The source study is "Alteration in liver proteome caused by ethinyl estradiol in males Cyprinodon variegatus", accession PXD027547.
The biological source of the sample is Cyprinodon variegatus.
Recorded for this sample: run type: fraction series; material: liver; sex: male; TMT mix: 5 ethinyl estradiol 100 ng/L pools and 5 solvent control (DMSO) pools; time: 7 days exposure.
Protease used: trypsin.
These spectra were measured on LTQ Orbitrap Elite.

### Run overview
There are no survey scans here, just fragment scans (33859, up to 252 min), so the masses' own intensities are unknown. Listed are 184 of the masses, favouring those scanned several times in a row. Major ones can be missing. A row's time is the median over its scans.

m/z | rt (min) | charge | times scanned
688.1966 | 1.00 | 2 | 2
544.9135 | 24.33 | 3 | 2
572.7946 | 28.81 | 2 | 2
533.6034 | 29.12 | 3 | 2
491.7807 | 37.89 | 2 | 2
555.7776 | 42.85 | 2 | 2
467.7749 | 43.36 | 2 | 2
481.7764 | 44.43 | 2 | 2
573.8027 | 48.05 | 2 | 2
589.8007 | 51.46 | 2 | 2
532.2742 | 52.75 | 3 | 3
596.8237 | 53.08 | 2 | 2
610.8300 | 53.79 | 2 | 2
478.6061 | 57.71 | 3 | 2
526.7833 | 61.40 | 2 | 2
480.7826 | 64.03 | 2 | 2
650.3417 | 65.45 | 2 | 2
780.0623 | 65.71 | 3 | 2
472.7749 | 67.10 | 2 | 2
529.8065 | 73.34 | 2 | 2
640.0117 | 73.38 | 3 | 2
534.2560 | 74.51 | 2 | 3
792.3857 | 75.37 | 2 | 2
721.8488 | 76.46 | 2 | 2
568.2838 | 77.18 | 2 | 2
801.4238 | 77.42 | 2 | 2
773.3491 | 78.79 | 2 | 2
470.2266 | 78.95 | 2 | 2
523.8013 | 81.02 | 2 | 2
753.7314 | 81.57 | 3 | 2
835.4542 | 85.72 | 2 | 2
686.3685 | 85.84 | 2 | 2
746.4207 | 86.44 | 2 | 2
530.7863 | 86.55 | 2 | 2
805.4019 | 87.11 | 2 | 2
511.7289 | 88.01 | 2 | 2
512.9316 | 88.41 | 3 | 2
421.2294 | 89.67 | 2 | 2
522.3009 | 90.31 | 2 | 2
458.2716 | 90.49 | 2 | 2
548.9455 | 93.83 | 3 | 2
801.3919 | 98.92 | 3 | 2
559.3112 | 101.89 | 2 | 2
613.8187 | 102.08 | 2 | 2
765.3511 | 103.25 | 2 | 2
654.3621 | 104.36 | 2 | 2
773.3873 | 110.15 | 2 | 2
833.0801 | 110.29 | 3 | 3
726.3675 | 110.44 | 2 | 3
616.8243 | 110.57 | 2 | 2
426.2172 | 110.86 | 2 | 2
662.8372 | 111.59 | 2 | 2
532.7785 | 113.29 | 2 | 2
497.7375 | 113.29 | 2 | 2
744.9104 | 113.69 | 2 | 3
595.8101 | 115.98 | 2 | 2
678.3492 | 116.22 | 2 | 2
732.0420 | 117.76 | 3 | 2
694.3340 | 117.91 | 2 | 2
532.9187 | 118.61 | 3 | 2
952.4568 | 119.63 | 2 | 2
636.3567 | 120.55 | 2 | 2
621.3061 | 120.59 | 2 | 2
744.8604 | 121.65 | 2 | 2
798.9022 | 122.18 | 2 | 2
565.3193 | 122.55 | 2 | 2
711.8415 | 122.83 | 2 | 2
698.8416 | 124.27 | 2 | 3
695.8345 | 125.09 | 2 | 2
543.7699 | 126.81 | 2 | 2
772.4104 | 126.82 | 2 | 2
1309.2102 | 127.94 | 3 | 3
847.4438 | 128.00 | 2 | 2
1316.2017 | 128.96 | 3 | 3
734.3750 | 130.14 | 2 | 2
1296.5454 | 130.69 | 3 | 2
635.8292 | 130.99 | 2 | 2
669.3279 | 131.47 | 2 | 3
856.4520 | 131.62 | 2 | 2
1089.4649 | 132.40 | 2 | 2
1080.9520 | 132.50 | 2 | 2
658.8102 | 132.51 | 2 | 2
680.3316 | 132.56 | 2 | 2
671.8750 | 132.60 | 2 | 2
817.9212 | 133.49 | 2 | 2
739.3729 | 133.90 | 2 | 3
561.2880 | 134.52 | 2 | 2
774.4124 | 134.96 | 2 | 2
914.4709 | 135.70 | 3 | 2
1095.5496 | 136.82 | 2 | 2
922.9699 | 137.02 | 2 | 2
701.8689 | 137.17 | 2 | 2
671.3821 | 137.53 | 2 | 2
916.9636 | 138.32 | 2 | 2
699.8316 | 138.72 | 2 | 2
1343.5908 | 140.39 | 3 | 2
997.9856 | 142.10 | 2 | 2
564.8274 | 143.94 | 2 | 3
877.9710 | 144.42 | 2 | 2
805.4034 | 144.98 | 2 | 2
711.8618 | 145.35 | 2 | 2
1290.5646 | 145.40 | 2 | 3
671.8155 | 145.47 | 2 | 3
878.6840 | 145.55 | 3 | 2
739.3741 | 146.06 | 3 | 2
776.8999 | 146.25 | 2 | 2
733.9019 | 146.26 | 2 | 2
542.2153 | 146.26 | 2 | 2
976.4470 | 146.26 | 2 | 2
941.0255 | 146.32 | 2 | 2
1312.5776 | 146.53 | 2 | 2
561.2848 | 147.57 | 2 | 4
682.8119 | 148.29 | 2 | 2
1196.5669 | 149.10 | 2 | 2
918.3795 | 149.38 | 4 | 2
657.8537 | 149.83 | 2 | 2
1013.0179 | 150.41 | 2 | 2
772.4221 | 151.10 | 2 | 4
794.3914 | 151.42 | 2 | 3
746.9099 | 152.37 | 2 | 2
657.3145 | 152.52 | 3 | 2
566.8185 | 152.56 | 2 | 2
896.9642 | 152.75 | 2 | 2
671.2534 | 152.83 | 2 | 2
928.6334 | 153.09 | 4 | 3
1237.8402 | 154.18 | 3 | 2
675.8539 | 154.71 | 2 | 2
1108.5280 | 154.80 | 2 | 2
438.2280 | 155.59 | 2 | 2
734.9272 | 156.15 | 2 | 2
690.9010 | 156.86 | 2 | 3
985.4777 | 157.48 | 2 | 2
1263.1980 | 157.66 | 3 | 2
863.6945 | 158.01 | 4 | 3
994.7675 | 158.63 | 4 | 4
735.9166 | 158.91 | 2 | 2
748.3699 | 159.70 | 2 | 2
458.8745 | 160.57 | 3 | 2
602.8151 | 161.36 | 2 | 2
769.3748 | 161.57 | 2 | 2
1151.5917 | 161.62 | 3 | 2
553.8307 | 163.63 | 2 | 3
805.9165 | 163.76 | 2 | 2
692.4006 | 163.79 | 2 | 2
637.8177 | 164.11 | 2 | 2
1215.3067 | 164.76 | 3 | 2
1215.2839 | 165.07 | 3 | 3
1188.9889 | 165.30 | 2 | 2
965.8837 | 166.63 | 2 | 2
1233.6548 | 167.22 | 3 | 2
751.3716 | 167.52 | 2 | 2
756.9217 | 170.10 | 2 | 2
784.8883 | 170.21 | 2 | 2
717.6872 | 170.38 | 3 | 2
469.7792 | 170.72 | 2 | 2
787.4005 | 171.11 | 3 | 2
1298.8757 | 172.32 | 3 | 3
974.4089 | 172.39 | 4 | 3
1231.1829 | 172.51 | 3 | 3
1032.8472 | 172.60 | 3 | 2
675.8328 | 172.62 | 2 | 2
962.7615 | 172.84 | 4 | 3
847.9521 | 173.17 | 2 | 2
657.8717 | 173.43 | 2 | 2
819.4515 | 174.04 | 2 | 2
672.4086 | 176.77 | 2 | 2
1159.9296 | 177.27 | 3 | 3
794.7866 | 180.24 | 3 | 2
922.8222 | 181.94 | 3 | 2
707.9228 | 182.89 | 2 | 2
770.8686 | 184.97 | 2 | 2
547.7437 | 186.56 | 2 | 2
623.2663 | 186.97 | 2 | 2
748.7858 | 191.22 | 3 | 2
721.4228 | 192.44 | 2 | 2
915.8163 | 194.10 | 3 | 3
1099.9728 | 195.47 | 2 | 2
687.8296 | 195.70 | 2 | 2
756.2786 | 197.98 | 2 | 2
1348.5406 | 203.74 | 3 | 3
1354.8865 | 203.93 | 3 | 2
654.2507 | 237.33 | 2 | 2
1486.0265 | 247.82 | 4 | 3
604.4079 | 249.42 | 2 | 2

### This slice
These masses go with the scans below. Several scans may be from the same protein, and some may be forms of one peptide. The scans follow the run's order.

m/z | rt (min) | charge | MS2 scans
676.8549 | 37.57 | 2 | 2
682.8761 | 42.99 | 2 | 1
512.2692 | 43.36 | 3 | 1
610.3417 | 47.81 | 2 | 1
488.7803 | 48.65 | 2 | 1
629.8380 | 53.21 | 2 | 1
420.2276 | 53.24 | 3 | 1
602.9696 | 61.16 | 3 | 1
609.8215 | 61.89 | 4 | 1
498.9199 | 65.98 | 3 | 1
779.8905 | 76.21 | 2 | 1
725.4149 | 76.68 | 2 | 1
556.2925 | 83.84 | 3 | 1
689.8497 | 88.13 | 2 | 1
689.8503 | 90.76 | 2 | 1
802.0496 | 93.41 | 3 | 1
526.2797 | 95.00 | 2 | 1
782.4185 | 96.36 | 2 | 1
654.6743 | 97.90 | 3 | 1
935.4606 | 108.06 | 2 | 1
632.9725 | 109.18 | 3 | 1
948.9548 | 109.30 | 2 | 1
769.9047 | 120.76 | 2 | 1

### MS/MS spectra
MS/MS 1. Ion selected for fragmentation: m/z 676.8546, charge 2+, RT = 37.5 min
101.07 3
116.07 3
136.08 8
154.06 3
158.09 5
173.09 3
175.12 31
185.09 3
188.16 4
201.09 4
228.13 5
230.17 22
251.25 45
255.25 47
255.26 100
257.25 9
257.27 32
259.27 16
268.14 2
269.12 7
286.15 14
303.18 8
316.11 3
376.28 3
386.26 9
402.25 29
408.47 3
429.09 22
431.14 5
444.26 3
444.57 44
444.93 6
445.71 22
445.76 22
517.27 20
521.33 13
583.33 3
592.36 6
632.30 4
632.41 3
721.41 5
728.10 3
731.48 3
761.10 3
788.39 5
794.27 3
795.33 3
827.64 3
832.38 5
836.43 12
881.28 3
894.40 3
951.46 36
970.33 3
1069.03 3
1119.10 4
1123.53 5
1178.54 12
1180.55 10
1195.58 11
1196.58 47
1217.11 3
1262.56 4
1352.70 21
Best hit: YK[+229.1629]AEDDVQR
Est. probability: 99%
Protein: Heat shock protein 8 (A0A3Q2C716)
Ion assignments: imm(Q) at 101.07; imm(Y) at 136.08; y1-NH3 at 158.09; y1 at 175.12; cleaved tag at 230.17; y2-NH3 at 286.15; y2 at 303.18; internal-AED at 316.11; y3 at 402.25; internal-AEDD at 431.14; y4 at 517.27; b2 at 521.33; b3 at 592.36; y5 at 632.30; b4 at 721.41; y7 at 832.38; b5 at 836.43; b6 at 951.46; parent at 1352.70

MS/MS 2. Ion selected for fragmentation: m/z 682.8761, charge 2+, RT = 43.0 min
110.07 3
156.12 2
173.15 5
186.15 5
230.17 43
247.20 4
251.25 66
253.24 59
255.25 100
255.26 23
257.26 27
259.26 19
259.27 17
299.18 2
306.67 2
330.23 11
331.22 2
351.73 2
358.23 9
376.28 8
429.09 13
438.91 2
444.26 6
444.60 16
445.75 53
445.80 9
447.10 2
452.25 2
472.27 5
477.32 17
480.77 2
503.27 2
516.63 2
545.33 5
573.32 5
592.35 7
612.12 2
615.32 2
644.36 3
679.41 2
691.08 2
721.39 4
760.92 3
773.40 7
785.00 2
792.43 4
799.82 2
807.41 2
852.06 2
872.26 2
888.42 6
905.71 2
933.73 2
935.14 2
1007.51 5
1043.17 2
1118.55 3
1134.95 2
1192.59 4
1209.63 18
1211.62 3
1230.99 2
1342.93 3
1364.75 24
Best hit: [+229.1629]-QNTAEDTK[+229.1629]
Est. probability: 90%
Protein: Caspase-3 (A0A3Q2DFW7)
Ion assignments: cleaved tag at 230.17; a1 at 330.23; b1 at 358.23; y1 at 376.28; b2 at 472.27; y2 at 477.32; a3 at 545.33; b3 at 573.32; y3 at 592.35; b4 at 644.36; y4 at 721.39; b5 at 773.40; y5 at 792.43; b6 at 888.42; parent at 1364.75

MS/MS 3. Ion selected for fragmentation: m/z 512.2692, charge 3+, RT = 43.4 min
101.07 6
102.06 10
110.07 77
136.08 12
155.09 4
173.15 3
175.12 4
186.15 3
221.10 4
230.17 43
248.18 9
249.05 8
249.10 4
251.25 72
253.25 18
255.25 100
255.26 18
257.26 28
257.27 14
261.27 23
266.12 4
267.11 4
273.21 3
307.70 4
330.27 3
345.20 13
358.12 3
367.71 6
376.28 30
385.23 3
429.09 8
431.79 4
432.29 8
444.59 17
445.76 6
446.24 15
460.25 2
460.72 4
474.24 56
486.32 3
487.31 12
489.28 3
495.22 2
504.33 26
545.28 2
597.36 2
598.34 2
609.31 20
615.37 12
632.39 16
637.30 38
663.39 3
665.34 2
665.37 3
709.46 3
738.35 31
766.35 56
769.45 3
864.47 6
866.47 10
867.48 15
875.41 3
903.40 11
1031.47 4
Best hit: [+229.1629]-DEYEHQQK[+229.1629]
Est. probability: 99%
Protein: Heat shock protein 8 (A0A3Q2C716)
Ion assignments: imm(Q) at 101.07; imm(E) at 102.06; imm(H) at 110.07; imm(Y) at 136.08; cleaved tag at 230.17; internal-EH-H2O at 249.10; internal-HQ at 266.12; internal-EH at 267.11; b1 at 345.20; y1 at 376.28; y4++ at 385.23; a2 at 446.24; b2 at 474.24; y2-H2O at 486.32; y2-NH3 at 487.31; y2 at 504.33; a3 at 609.31; y3-NH3 at 615.37; y3 at 632.39; b3 at 637.30; a4 at 738.35; b4 at 766.35; y4 at 769.45; a5 at 875.41; b5 at 903.40; b6 at 1031.47

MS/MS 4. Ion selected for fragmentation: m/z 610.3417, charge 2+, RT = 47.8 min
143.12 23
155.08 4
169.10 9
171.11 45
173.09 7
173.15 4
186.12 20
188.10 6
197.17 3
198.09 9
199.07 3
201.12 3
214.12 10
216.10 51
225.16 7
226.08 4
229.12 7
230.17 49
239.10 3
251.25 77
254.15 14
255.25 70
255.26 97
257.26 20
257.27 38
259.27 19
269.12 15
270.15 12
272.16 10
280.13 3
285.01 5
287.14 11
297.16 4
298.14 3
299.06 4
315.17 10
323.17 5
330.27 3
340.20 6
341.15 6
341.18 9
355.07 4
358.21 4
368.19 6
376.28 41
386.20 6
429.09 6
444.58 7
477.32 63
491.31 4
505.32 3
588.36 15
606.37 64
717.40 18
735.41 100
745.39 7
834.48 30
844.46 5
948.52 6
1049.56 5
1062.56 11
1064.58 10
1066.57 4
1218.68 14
Best hit: VATNVEETK[+229.1629]
Est. probability: 99%
Protein: Apolipoprotein A-Ib (A0A3Q2D4Y7)
Ion assignments: a2 at 143.12; b2 at 171.11; cleaved tag at 230.17; b3-H2O at 254.15; internal-ATN-H2O at 269.12; b3 at 272.16; internal-ATN at 287.14; internal-TNV-H2O at 297.16; internal-TNV at 315.17; a4 at 358.21; b4-H2O at 368.19; y1 at 376.28; b4 at 386.20; y2 at 477.32; y3-H2O at 588.36; y3 at 606.37; y4-H2O at 717.40; y4 at 735.41; y5 at 834.48; y6 at 948.52; y7 at 1049.56

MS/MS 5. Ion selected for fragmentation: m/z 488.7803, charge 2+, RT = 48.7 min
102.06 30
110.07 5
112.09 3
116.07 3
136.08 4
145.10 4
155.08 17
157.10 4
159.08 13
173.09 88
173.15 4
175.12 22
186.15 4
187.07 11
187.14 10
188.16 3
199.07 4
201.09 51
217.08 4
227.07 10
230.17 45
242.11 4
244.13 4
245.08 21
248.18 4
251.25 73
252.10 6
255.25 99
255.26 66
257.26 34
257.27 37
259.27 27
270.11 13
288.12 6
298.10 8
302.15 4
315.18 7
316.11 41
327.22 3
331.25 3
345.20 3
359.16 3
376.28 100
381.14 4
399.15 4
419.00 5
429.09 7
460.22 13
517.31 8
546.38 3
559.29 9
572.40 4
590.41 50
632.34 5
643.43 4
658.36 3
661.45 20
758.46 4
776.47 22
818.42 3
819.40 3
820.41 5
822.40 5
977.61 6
Best hit: AEDATLK[+229.1629]
Est. probability: 90%
Protein: Methylmalonate-semialdehyde/malonate-semialdehyde dehydrogenase [acylating], mitochondrial (A0A3Q2EJU0)
Ion assignments: imm(E) at 102.06; a2 at 173.09; b2 at 201.09; cleaved tag at 230.17; a3 at 288.12; b3-H2O at 298.10; b3 at 316.11; y1 at 376.28; y3-H2O at 572.40; y3 at 590.41; y4-H2O at 643.43; y4 at 661.45; y5-H2O at 758.46; y5 at 776.47

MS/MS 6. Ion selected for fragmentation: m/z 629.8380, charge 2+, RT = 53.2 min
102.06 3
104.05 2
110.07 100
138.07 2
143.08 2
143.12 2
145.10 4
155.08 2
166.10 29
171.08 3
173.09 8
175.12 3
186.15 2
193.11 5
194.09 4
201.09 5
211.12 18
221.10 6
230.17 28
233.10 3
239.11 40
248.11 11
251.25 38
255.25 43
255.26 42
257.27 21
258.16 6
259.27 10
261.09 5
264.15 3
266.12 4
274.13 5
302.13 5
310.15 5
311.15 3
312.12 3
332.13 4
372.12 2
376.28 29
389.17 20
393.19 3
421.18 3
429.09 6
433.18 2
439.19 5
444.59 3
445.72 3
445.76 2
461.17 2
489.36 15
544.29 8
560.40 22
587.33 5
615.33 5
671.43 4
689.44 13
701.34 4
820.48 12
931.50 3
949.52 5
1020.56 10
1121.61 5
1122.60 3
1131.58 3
Best hit: HTAEMEALK[+229.1629]
Est. probability: 99%
Protein: Apolipoprotein A-Ib (A0A3Q2D4Y7)
Ion assignments: imm(E) at 102.06; imm(M) at 104.05; imm(H) at 110.07; internal-TA-CO at 145.10; internal-TA-H2O at 155.08; internal-TA at 173.09; internal-AE at 201.09; a2 at 211.12; b2-H2O at 221.10; cleaved tag at 230.17; internal-EM-CO at 233.10; b2 at 239.11; internal-EM at 261.09; internal-TAE at 302.13; b3 at 310.15; internal-AEM at 332.13; y1 at 376.28; b4-H2O at 421.18; internal-TAEM at 433.18; b4 at 439.19; internal-AEME at 461.17; y2 at 489.36; y3 at 560.40; y4-H2O at 671.43; y4 at 689.44; y5 at 820.48; y6 at 949.52; y7 at 1020.56; y8 at 1121.61

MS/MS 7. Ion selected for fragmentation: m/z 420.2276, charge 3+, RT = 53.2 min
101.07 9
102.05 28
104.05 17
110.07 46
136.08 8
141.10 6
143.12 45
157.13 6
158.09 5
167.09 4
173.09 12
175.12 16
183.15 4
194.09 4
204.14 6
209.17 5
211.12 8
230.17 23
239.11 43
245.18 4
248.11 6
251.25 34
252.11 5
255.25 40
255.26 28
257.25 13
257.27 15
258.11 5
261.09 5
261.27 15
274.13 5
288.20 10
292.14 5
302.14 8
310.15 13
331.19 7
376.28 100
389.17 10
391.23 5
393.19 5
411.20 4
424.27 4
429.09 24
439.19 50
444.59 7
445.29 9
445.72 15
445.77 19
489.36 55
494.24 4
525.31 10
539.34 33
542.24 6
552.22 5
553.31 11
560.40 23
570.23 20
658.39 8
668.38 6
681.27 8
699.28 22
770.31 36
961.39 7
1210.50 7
Same neutral mass as scan 6, at another charge and at about the same time. The peaks in common include scan 6's b2, b3, b4, y1, y2 and y3.
Best hit: HTAEMEALK[+229.1629]
Est. probability: 99%
Protein: Apolipoprotein A-Ib (A0A3Q2D4Y7)
Ion assignments: imm(E) at 102.05; imm(M) at 104.05; imm(H) at 110.07; internal-TA at 173.09; a2 at 211.12; cleaved tag at 230.17; b2 at 239.11; y2++ at 245.18; internal-EM at 261.09; b3-H2O at 292.14; internal-TAE at 302.14; b3 at 310.15; y1 at 376.28; a4 at 411.20; b4 at 439.19; y2 at 489.36; a5 at 542.24; b5-H2O at 552.22; y3 at 560.40; b5 at 570.23; b6-H2O at 681.27; b6 at 699.28; b7 at 770.31

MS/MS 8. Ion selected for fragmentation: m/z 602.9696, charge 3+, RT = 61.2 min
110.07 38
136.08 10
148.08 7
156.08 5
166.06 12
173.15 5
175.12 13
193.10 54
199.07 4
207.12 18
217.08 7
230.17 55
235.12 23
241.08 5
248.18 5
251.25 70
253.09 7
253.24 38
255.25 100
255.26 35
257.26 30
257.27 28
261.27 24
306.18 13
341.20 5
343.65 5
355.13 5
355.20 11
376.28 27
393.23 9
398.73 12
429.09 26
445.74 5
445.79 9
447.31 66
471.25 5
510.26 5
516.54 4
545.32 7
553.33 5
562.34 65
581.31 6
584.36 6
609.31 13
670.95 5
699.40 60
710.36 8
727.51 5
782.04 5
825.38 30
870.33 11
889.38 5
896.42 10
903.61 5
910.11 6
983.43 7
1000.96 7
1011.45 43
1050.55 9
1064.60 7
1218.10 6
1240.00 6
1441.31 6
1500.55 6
Best hit: [+229.1629]-YSETDADPHN[+0.9840]AK[+229.1629]
Est. probability: 99%
Protein: Stearoyl-CoA desaturase b (A0A3Q2D323)
Ion assignments: imm(H) at 110.07; imm(Y) at 136.08; cleaved tag at 230.17; y1 at 376.28; b1 at 393.23; y5++ at 398.73; y2 at 447.31; y3-NH3 at 545.32; y3 at 562.34; a3 at 581.31; b3 at 609.31; y4 at 699.40; b4 at 710.36; b5 at 825.38; b6 at 896.42; b7 at 1011.45

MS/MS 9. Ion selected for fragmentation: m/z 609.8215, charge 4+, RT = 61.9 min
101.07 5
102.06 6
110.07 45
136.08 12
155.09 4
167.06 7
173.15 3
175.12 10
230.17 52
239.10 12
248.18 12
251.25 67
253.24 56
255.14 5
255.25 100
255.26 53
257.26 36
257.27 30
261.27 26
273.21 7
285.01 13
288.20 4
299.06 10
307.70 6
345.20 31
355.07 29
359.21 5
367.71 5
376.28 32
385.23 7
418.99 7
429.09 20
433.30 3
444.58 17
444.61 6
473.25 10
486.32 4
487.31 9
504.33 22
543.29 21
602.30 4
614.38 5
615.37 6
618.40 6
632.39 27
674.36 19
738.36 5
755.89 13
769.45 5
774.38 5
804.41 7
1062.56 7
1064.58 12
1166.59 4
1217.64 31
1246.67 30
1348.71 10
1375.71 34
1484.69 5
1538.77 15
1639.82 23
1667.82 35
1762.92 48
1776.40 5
Relative to scan 3, the neutral mass is about 901.47 Da heavier. The peaks in common include that scan's y1, y2, y3, y4 and y4++. Shifted by that mass: that scan's b1 to 1246.67 (b7 here), b2 to 1375.71 (b8 here), b3 to 1538.77 (b9 here), b4 to 1667.82 (b10 here).
Best hit: [+229.1629]-N[+0.9840]QTAEK[+229.1629]DEYEHQQK[+229.1629]
Est. probability: 99%
Protein: Heat shock protein 8 (A0A3Q2C716)
Ion assignments: imm(Q) at 101.07; imm(E) at 102.06; imm(H) at 110.07; imm(Y) at 136.08; cleaved tag at 230.17; b1 at 345.20; y1 at 376.28; y4++ at 385.23; b2 at 473.25; y2-H2O at 486.32; y2-NH3 at 487.31; y2 at 504.33; b11+++ at 602.30; y3-H2O at 614.38; y3-NH3 at 615.37; y3 at 632.39; y4 at 769.45; b5 at 774.38; b7 at 1246.67; b8 at 1375.71; b9 at 1538.77; a10 at 1639.82; b10 at 1667.82

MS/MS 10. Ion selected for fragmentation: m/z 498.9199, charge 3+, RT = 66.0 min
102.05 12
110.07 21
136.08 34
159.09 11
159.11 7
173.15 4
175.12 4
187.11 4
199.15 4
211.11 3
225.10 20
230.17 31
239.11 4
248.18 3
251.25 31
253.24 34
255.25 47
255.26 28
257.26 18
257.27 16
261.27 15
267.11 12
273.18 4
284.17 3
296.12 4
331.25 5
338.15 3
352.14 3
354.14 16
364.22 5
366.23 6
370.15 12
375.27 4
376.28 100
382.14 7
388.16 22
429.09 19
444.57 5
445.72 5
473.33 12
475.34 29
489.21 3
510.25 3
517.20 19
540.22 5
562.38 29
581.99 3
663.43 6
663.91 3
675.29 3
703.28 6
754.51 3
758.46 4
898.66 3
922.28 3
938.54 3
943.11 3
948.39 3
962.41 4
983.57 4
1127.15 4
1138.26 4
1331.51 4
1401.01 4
Best hit: YSHEWETSVK[+229.1629]
Est. probability: 99%
Protein: isoleucine--tRNA ligase (A0A3Q2DK28)
Ion assignments: imm(E) at 102.05; imm(H) at 110.07; imm(Y) at 136.08; imm(W) at 159.09; cleaved tag at 230.17; y3-NH3++ at 273.18; b5++ at 352.14; internal-SHE at 354.14; b3-H2O at 370.15; y1 at 376.28; b3 at 388.16; y2 at 475.34; a4 at 489.21; b4 at 517.20; internal-SHEW at 540.22; y3 at 562.38; y4 at 663.43; a5 at 675.29; b5 at 703.28

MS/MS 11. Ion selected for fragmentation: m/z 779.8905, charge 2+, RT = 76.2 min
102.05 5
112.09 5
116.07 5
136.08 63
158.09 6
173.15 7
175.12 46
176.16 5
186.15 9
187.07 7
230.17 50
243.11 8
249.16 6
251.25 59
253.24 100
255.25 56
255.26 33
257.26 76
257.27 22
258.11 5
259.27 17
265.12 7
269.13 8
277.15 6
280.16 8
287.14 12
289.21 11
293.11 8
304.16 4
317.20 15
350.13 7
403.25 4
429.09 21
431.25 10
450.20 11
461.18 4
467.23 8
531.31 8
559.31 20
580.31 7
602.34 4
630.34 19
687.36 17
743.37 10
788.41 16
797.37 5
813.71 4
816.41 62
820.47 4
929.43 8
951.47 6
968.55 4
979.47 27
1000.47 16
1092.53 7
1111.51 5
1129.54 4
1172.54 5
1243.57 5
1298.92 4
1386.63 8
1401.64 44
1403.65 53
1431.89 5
Best hit: [+229.1629]-SNQAGEYIYER
Est. probability: 99%
Protein: Methylmalonate-semialdehyde/malonate-semialdehyde dehydrogenase [acylating], mitochondrial (A0A3Q2EJU0)
Ion assignments: imm(E) at 102.05; imm(R-NH3) at 112.09; imm(Y) at 136.08; y1-NH3 at 158.09; y1 at 175.12; cleaved tag at 230.17; internal-AGE at 258.11; y2-NH3 at 287.14; a1 at 289.21; y2 at 304.16; b1 at 317.20; internal-GEY at 350.13; a2 at 403.25; b2 at 431.25; y3-NH3 at 450.20; y3 at 467.23; a3 at 531.31; b3 at 559.31; y4 at 580.31; a4 at 602.34; b4 at 630.34; b5 at 687.36; y5 at 743.37; a6 at 788.41; b6 at 816.41; y7 at 929.43; a7 at 951.47; b7 at 979.47; y8 at 1000.47; y9-NH3 at 1111.51

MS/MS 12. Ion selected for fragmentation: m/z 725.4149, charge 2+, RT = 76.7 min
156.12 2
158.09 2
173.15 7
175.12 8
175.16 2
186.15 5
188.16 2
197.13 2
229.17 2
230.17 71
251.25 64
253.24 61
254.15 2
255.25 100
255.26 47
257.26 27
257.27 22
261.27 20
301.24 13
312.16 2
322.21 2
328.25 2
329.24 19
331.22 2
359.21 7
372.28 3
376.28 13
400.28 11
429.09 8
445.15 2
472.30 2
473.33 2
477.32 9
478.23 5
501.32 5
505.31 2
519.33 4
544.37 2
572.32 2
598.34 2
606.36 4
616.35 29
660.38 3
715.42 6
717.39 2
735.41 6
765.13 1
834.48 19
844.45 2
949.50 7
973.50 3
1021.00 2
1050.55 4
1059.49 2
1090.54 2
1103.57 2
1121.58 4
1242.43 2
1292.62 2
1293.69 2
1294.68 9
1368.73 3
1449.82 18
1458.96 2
Compared with scan 4, the neutral mass is about 230.15 Da heavier. The peaks in common include scan 4's y1, y2, y3, y4 and y5. Shifted by that mass: scan 4's b4 to 616.35.
Best hit: [+229.1629]-VATN[+0.9840]VEETK[+229.1629]
Est. probability: 99%
Protein: Apolipoprotein A-Ib (A0A3Q2D4Y7)
Ion assignments: cleaved tag at 230.17; a1 at 301.24; b1 at 329.24; a2 at 372.28; y1 at 376.28; b2 at 400.28; a3 at 473.33; y2 at 477.32; b3 at 501.32; b4-H2O at 598.34; y3 at 606.36; b4 at 616.35; b5 at 715.42; y4-H2O at 717.39; y4 at 735.41; y5 at 834.48; b6 at 844.45; y6 at 949.50; b7 at 973.50; y7 at 1050.55; y8-H2O at 1103.57; y8 at 1121.58; parent at 1449.82

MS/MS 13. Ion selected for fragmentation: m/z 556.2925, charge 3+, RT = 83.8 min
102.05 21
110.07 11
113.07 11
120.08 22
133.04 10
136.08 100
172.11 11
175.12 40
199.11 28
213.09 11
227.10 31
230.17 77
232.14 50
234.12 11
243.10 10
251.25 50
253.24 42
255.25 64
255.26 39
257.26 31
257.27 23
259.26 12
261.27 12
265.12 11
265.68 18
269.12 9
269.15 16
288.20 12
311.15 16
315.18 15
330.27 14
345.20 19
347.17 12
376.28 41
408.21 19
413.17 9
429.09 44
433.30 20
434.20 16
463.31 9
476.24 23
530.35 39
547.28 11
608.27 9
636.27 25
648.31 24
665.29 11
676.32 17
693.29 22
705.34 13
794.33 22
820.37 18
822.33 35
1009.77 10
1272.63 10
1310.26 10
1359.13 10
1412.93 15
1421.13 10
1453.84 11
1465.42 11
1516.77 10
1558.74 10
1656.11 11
Best hit: [+42.0106]-SGPEVANTPGGGAPGK[+229.1629]
Est. probability: 90%
Protein: Poly(A) binding protein interacting protein 2B (A0A3Q2CMG5)
Ion assignments: a1 at 102.05; cleaved tag at 230.17; y3++ at 265.68; y1 at 376.28; b4 at 413.17; y2 at 433.30; y3 at 530.35

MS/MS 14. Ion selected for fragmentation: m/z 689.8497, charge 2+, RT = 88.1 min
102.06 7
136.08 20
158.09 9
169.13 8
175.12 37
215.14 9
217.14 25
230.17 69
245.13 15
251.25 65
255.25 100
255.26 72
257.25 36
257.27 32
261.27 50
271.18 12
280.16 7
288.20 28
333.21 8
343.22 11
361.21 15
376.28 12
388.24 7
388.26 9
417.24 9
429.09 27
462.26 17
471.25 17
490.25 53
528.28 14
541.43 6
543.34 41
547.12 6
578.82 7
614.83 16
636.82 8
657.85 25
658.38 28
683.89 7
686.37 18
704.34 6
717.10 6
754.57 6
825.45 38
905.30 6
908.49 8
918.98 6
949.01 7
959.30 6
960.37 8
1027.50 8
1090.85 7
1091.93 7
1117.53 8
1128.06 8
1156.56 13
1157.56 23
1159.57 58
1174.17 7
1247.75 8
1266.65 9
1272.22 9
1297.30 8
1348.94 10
Best hit: [+229.1629]-MEPVM[+15.9949]EELR
Est. probability: 99%
Protein: Apolipoprotein A-Ib (A0A3Q2D4Y7)
Ion assignments: imm(E) at 102.06; y1-NH3 at 158.09; y1 at 175.12; cleaved tag at 230.17; y2-NH3 at 271.18; y2 at 288.20; a1 at 333.21; b1 at 361.21; y3 at 417.24; a2 at 462.26; b2 at 490.25; y4-H2O at 528.28; parent-CH4SO++ at 657.85; a4 at 658.38; b4 at 686.37; y7-CH4SO at 825.45; b7-CH4SO at 1027.50

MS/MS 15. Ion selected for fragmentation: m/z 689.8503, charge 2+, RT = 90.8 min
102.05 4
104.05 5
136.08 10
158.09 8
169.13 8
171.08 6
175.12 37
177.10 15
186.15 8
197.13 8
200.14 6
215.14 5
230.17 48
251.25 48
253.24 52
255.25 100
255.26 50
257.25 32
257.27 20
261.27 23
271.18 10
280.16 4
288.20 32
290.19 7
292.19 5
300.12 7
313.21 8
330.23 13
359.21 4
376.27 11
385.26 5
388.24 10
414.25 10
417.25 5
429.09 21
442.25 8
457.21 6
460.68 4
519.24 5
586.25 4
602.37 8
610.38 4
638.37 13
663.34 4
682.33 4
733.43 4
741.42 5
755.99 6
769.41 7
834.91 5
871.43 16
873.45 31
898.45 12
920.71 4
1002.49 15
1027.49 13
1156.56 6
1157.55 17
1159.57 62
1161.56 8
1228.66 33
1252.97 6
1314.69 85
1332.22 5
Same precursor as scan 14, but 3 min later. A modification may sit on another residue here, which would move the fragments between the two sites. Shared peaks include scan 14's y1, y2 and y3.
Best hit: [+229.1629]-M[+15.9949]EPVMEELR
Est. probability: 90%
Protein: Apolipoprotein A-Ib (A0A3Q2D4Y7)
Ion assignments: imm(E) at 102.05; imm(M) at 104.05; y1-NH3 at 158.09; y1 at 175.12; cleaved tag at 230.17; y2-NH3 at 271.18; y2 at 288.20; y3 at 417.25; b2-CH4SO at 442.25; b4-CH4SO at 638.37; b5-CH4SO at 769.41; y7 at 873.45; b6-CH4SO at 898.45; y8 at 1002.49

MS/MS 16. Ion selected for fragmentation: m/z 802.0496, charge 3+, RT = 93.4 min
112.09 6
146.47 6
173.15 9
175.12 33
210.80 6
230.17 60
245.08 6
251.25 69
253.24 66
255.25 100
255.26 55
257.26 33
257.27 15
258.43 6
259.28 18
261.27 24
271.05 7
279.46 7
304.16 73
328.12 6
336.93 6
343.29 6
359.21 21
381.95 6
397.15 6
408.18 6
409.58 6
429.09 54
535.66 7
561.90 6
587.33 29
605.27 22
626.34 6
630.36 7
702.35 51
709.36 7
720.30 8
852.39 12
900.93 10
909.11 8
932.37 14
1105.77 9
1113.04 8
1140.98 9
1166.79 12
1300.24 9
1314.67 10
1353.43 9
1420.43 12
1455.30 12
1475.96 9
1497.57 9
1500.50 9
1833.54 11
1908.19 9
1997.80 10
Best hit: [+229.1629]-EIDDPNDSK[+229.1629]PDDWDER
Est. probability: 98%
Protein: Calmegin (A0A3Q2C6G2)
Ion assignments: imm(R-NH3) at 112.09; y1 at 175.12; cleaved tag at 230.17; y2 at 304.16; internal-DDP at 328.12; b1 at 359.21; b3 at 587.33; y4 at 605.27; b4 at 702.35; y5 at 720.30; y7 at 932.37

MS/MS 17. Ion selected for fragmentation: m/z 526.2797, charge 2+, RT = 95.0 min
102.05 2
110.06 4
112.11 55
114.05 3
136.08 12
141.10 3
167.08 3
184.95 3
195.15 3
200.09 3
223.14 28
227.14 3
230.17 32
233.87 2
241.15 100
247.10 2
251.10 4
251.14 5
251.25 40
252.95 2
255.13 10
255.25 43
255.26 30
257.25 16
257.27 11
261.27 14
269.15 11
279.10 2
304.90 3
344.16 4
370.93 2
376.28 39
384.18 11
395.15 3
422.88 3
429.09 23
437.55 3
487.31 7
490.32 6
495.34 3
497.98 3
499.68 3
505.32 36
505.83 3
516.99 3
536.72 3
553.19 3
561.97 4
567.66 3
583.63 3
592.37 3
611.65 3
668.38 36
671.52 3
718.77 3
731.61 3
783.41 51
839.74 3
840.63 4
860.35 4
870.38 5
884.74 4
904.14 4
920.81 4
Best hit: unidentified

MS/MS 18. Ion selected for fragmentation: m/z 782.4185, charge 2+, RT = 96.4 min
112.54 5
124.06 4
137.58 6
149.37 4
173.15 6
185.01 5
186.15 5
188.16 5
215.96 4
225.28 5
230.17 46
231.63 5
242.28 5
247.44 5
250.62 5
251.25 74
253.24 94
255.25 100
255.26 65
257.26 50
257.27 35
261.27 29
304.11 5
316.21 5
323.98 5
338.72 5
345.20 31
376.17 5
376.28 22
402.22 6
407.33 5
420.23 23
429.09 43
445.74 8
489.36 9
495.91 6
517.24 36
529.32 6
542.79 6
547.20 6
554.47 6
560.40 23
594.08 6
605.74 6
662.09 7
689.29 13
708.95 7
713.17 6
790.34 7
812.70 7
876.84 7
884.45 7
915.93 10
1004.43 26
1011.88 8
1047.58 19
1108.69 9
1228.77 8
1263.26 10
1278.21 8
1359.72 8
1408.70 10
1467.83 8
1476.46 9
Best hit: [+229.1629]-DGN[+0.9840]GDTVDALK[+229.1629]
Est. probability: 99%
Protein: Caspase-3 (A0A3Q2DFW7)
Ion assignments: cleaved tag at 230.17; b1 at 345.20; y1 at 376.28; b2 at 402.22; y2 at 489.36; b3 at 517.24; y3 at 560.40; b5 at 689.29; b6 at 790.34; b8 at 1004.43; y8 at 1047.58

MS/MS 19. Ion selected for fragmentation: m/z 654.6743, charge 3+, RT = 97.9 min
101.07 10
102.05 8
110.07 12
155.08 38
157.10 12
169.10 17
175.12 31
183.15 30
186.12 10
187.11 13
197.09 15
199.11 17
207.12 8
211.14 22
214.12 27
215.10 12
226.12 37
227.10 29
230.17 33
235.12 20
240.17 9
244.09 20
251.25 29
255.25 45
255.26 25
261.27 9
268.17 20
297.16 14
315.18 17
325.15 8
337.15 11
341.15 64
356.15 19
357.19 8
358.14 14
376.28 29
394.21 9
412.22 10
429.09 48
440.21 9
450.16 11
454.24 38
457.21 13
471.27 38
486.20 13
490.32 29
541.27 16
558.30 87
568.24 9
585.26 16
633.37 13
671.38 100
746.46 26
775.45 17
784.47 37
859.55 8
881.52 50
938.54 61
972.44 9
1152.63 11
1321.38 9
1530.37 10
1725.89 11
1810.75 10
Best hit: VNAGDQPGADVGPLISPQAR
Est. probability: 99%
Protein: Methylmalonate-semialdehyde/malonate-semialdehyde dehydrogenase [acylating], mitochondrial (A0A3Q2EJU0)
Ion assignments: imm(Q) at 101.07; y1 at 175.12; a2 at 186.12; b2-NH3 at 197.09; b2 at 214.12; internal-PGA at 226.12; internal-AGD at 244.09; internal-GPL at 268.17; internal-PQA at 297.16; b4-NH3 at 325.15; internal-DQP at 341.15; y3-NH3 at 357.19; internal-NAGD at 358.14; internal-PGADV at 440.21; y4-NH3 at 454.24; b5 at 457.21; y4 at 471.27; y5-NH3 at 541.27; y5 at 558.30; b6-NH3 at 568.24; b6 at 585.26; y6 at 671.38; y7 at 784.47; y8 at 881.52; y9 at 938.54; y11 at 1152.63

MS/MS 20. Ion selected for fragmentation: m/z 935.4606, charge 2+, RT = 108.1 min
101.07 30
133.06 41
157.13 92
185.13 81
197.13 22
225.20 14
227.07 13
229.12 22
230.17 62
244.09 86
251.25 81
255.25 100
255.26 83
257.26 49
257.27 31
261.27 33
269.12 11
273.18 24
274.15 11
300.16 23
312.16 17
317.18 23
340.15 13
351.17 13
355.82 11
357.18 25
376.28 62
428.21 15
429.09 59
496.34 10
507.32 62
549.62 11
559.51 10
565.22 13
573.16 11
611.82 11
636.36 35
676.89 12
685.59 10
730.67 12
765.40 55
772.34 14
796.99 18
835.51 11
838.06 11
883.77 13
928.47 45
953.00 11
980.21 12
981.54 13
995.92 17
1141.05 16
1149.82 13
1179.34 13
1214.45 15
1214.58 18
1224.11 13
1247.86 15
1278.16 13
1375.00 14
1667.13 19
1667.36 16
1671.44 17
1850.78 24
Best hit: ALDQLDGTQYEEMK[+229.1629]
Est. probability: 99%
Protein: Apolipoprotein A-Ib (A0A3Q2D4Y7)
Ion assignments: imm(Q) at 101.07; a2 at 157.13; b2 at 185.13; cleaved tag at 230.17; b3 at 300.16; internal-LDQ at 357.18; y1 at 376.28; b4 at 428.21; y2 at 507.32; y3 at 636.36; y4 at 765.40; y5 at 928.47

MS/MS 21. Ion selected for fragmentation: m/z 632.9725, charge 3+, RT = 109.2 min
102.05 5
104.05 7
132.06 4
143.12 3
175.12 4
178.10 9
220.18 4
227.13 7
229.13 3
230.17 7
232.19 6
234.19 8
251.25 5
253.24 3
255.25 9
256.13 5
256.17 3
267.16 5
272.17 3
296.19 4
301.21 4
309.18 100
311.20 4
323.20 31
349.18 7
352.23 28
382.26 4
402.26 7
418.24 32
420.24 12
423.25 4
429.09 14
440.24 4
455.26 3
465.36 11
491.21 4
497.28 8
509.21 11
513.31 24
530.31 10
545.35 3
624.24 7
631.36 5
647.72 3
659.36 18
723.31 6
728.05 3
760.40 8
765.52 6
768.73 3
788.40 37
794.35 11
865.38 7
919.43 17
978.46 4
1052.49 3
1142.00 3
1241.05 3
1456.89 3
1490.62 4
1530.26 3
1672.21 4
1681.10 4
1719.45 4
Best hit: [+229.1629]-ATQEEMLAAVDSC[+57.0215]SR
Est. probability: 99%
Protein: Methylmalonate-semialdehyde/malonate-semialdehyde dehydrogenase [acylating], mitochondrial (A0A3Q2EJU0)
Ion assignments: imm(E) at 102.05; imm(M) at 104.05; y1 at 175.12; cleaved tag at 230.17; internal-LAA at 256.17; b1 at 301.21; b2 at 402.26; y4-H2O at 491.21; y4 at 509.21; b3 at 530.31; y5 at 624.24; a4 at 631.36; b4 at 659.36; y6 at 723.31; a5 at 760.40; b5 at 788.40; y7 at 794.35; y8 at 865.38; b6 at 919.43; y9 at 978.46

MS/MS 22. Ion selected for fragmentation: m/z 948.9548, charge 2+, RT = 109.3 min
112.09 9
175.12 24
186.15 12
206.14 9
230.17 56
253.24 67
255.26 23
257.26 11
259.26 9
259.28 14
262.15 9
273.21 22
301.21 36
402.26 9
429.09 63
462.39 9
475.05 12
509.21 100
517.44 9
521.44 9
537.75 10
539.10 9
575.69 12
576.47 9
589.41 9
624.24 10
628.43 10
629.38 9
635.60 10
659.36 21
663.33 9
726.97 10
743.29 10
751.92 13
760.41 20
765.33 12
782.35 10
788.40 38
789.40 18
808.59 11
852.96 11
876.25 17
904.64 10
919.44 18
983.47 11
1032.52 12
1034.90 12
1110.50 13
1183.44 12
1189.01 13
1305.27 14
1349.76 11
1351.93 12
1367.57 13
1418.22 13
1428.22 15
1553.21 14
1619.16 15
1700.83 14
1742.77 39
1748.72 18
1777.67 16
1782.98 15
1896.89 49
Same neutral mass as scan 21, in a different charge state and at about the same time. Shared peaks include scan 21's b1, b2, b4, b5, b6, y1, y4 and y5.
Best hit: [+229.1629]-ATQEEMLAAVDSC[+57.0215]SR
Est. probability: 99%
Protein: Methylmalonate-semialdehyde/malonate-semialdehyde dehydrogenase [acylating], mitochondrial (A0A3Q2EJU0)
Ion assignments: imm(R-NH3) at 112.09; y1 at 175.12; cleaved tag at 230.17; y2 at 262.15; a1 at 273.21; b1 at 301.21; b2 at 402.26; y4 at 509.21; y5 at 624.24; b4 at 659.36; a5 at 760.41; b5 at 788.40; b6 at 919.44; b7 at 1032.52; parent at 1896.89

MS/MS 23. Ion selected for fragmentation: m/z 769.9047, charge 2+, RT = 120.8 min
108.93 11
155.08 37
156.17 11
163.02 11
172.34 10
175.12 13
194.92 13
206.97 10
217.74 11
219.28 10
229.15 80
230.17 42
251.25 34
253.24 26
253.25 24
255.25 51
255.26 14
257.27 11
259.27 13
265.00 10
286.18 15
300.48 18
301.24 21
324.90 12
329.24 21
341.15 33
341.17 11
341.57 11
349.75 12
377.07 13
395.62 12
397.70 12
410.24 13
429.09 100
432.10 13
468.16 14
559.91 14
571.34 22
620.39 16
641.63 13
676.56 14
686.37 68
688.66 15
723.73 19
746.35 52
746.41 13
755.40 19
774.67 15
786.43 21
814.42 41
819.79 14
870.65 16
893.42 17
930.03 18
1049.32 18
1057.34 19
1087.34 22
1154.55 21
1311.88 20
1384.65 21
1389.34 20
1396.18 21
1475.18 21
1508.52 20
Best hit: [+229.1629]-VNAGDQPGADVGPL
Est. probability: 99%
Protein: Methylmalonate-semialdehyde/malonate-semialdehyde dehydrogenase [acylating], mitochondrial (A0A3Q2EJU0)
Ion assignments: y2 at 229.15; cleaved tag at 230.17; y3 at 286.18; a1 at 301.24; b1 at 329.24; internal-DQP at 341.15; b4 at 571.34; b5 at 686.37; a6 at 786.43; b6 at 814.42; b10 at 1154.55

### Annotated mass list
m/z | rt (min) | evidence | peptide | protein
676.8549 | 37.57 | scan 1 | YK[+229.1629]AEDDVQR | Heat shock protein 8 (A0A3Q2C716)
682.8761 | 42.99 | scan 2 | [+229.1629]-QNTAEDTK[+229.1629] | Caspase-3 (A0A3Q2DFW7)
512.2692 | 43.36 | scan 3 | [+229.1629]-DEYEHQQK[+229.1629] | Heat shock protein 8 (A0A3Q2C716)
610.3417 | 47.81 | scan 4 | VATNVEETK[+229.1629] | Apolipoprotein A-Ib (A0A3Q2D4Y7)
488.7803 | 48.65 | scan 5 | AEDATLK[+229.1629] | Methylmalonate-semialdehyde/malonate-semialdehyde dehydrogenase [acylating], mitochondrial (A0A3Q2EJU0)
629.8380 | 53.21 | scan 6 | HTAEMEALK[+229.1629] | Apolipoprotein A-Ib (A0A3Q2D4Y7)
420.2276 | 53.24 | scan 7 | HTAEMEALK[+229.1629] | Apolipoprotein A-Ib (A0A3Q2D4Y7)
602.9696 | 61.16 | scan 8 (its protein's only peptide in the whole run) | [+229.1629]-YSETDADPHN[+0.9840]AK[+229.1629] | Stearoyl-CoA desaturase b (A0A3Q2D323) (rests on one peptide)
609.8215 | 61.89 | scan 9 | [+229.1629]-N[+0.9840]QTAEK[+229.1629]DEYEHQQK[+229.1629] | Heat shock protein 8 (A0A3Q2C716)
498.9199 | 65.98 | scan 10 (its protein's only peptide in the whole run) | YSHEWETSVK[+229.1629] | isoleucine--tRNA ligase (A0A3Q2DK28) (rests on one peptide)
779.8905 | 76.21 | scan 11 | [+229.1629]-SNQAGEYIYER | Methylmalonate-semialdehyde/malonate-semialdehyde dehydrogenase [acylating], mitochondrial (A0A3Q2EJU0)
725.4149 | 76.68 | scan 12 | [+229.1629]-VATN[+0.9840]VEETK[+229.1629] | Apolipoprotein A-Ib (A0A3Q2D4Y7)
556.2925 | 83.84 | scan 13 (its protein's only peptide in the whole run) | [+42.0106]-SGPEVANTPGGGAPGK[+229.1629] | Poly(A) binding protein interacting protein 2B (A0A3Q2CMG5) (rests on one peptide)
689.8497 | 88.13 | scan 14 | [+229.1629]-MEPVM[+15.9949]EELR | Apolipoprotein A-Ib (A0A3Q2D4Y7)
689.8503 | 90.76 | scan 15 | [+229.1629]-M[+15.9949]EPVMEELR | Apolipoprotein A-Ib (A0A3Q2D4Y7)
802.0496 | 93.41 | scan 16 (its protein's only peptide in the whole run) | [+229.1629]-EIDDPNDSK[+229.1629]PDDWDER | Calmegin (A0A3Q2C6G2) (rests on one peptide)
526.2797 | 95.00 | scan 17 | unknown | -
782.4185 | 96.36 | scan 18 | [+229.1629]-DGN[+0.9840]GDTVDALK[+229.1629] | Caspase-3 (A0A3Q2DFW7)
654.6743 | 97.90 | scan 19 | VNAGDQPGADVGPLISPQAR | Methylmalonate-semialdehyde/malonate-semialdehyde dehydrogenase [acylating], mitochondrial (A0A3Q2EJU0)
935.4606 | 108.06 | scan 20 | ALDQLDGTQYEEMK[+229.1629] | Apolipoprotein A-Ib (A0A3Q2D4Y7)
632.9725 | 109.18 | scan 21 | [+229.1629]-ATQEEMLAAVDSC[+57.0215]SR | Methylmalonate-semialdehyde/malonate-semialdehyde dehydrogenase [acylating], mitochondrial (A0A3Q2EJU0)
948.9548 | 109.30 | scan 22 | [+229.1629]-ATQEEMLAAVDSC[+57.0215]SR | Methylmalonate-semialdehyde/malonate-semialdehyde dehydrogenase [acylating], mitochondrial (A0A3Q2EJU0)
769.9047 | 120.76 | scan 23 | [+229.1629]-VNAGDQPGADVGPL | Methylmalonate-semialdehyde/malonate-semialdehyde dehydrogenase [acylating], mitochondrial (A0A3Q2EJU0)

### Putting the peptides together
- Scans 1, 3 and 9: 3 peptides of Heat shock protein 8 (A0A3Q2C716). These scans cover residues 525-533 and 584-597 of its 646 residues.
- Scans 2 and 18: 2 peptides of Caspase-3 (A0A3Q2DFW7). These scans cover residues 12-22 and 36-43 of its 283 residues.
- Scans 4, 6, 7, 12, 14, 15 and 20: 4 peptides of Apolipoprotein A-Ib (A0A3Q2D4Y7). These scans cover residues 50-63, 150-158, 161-169 and 172-180 of its 263 residues.
- Scans 5, 11, 19, 21, 22 and 23: 5 peptides of Methylmalonate-semialdehyde/malonate-semialdehyde dehydrogenase [acylating], mitochondrial (A0A3Q2EJU0). These scans cover residues 65-79, 253-263, 336-355 and 509-515 of its 526 residues.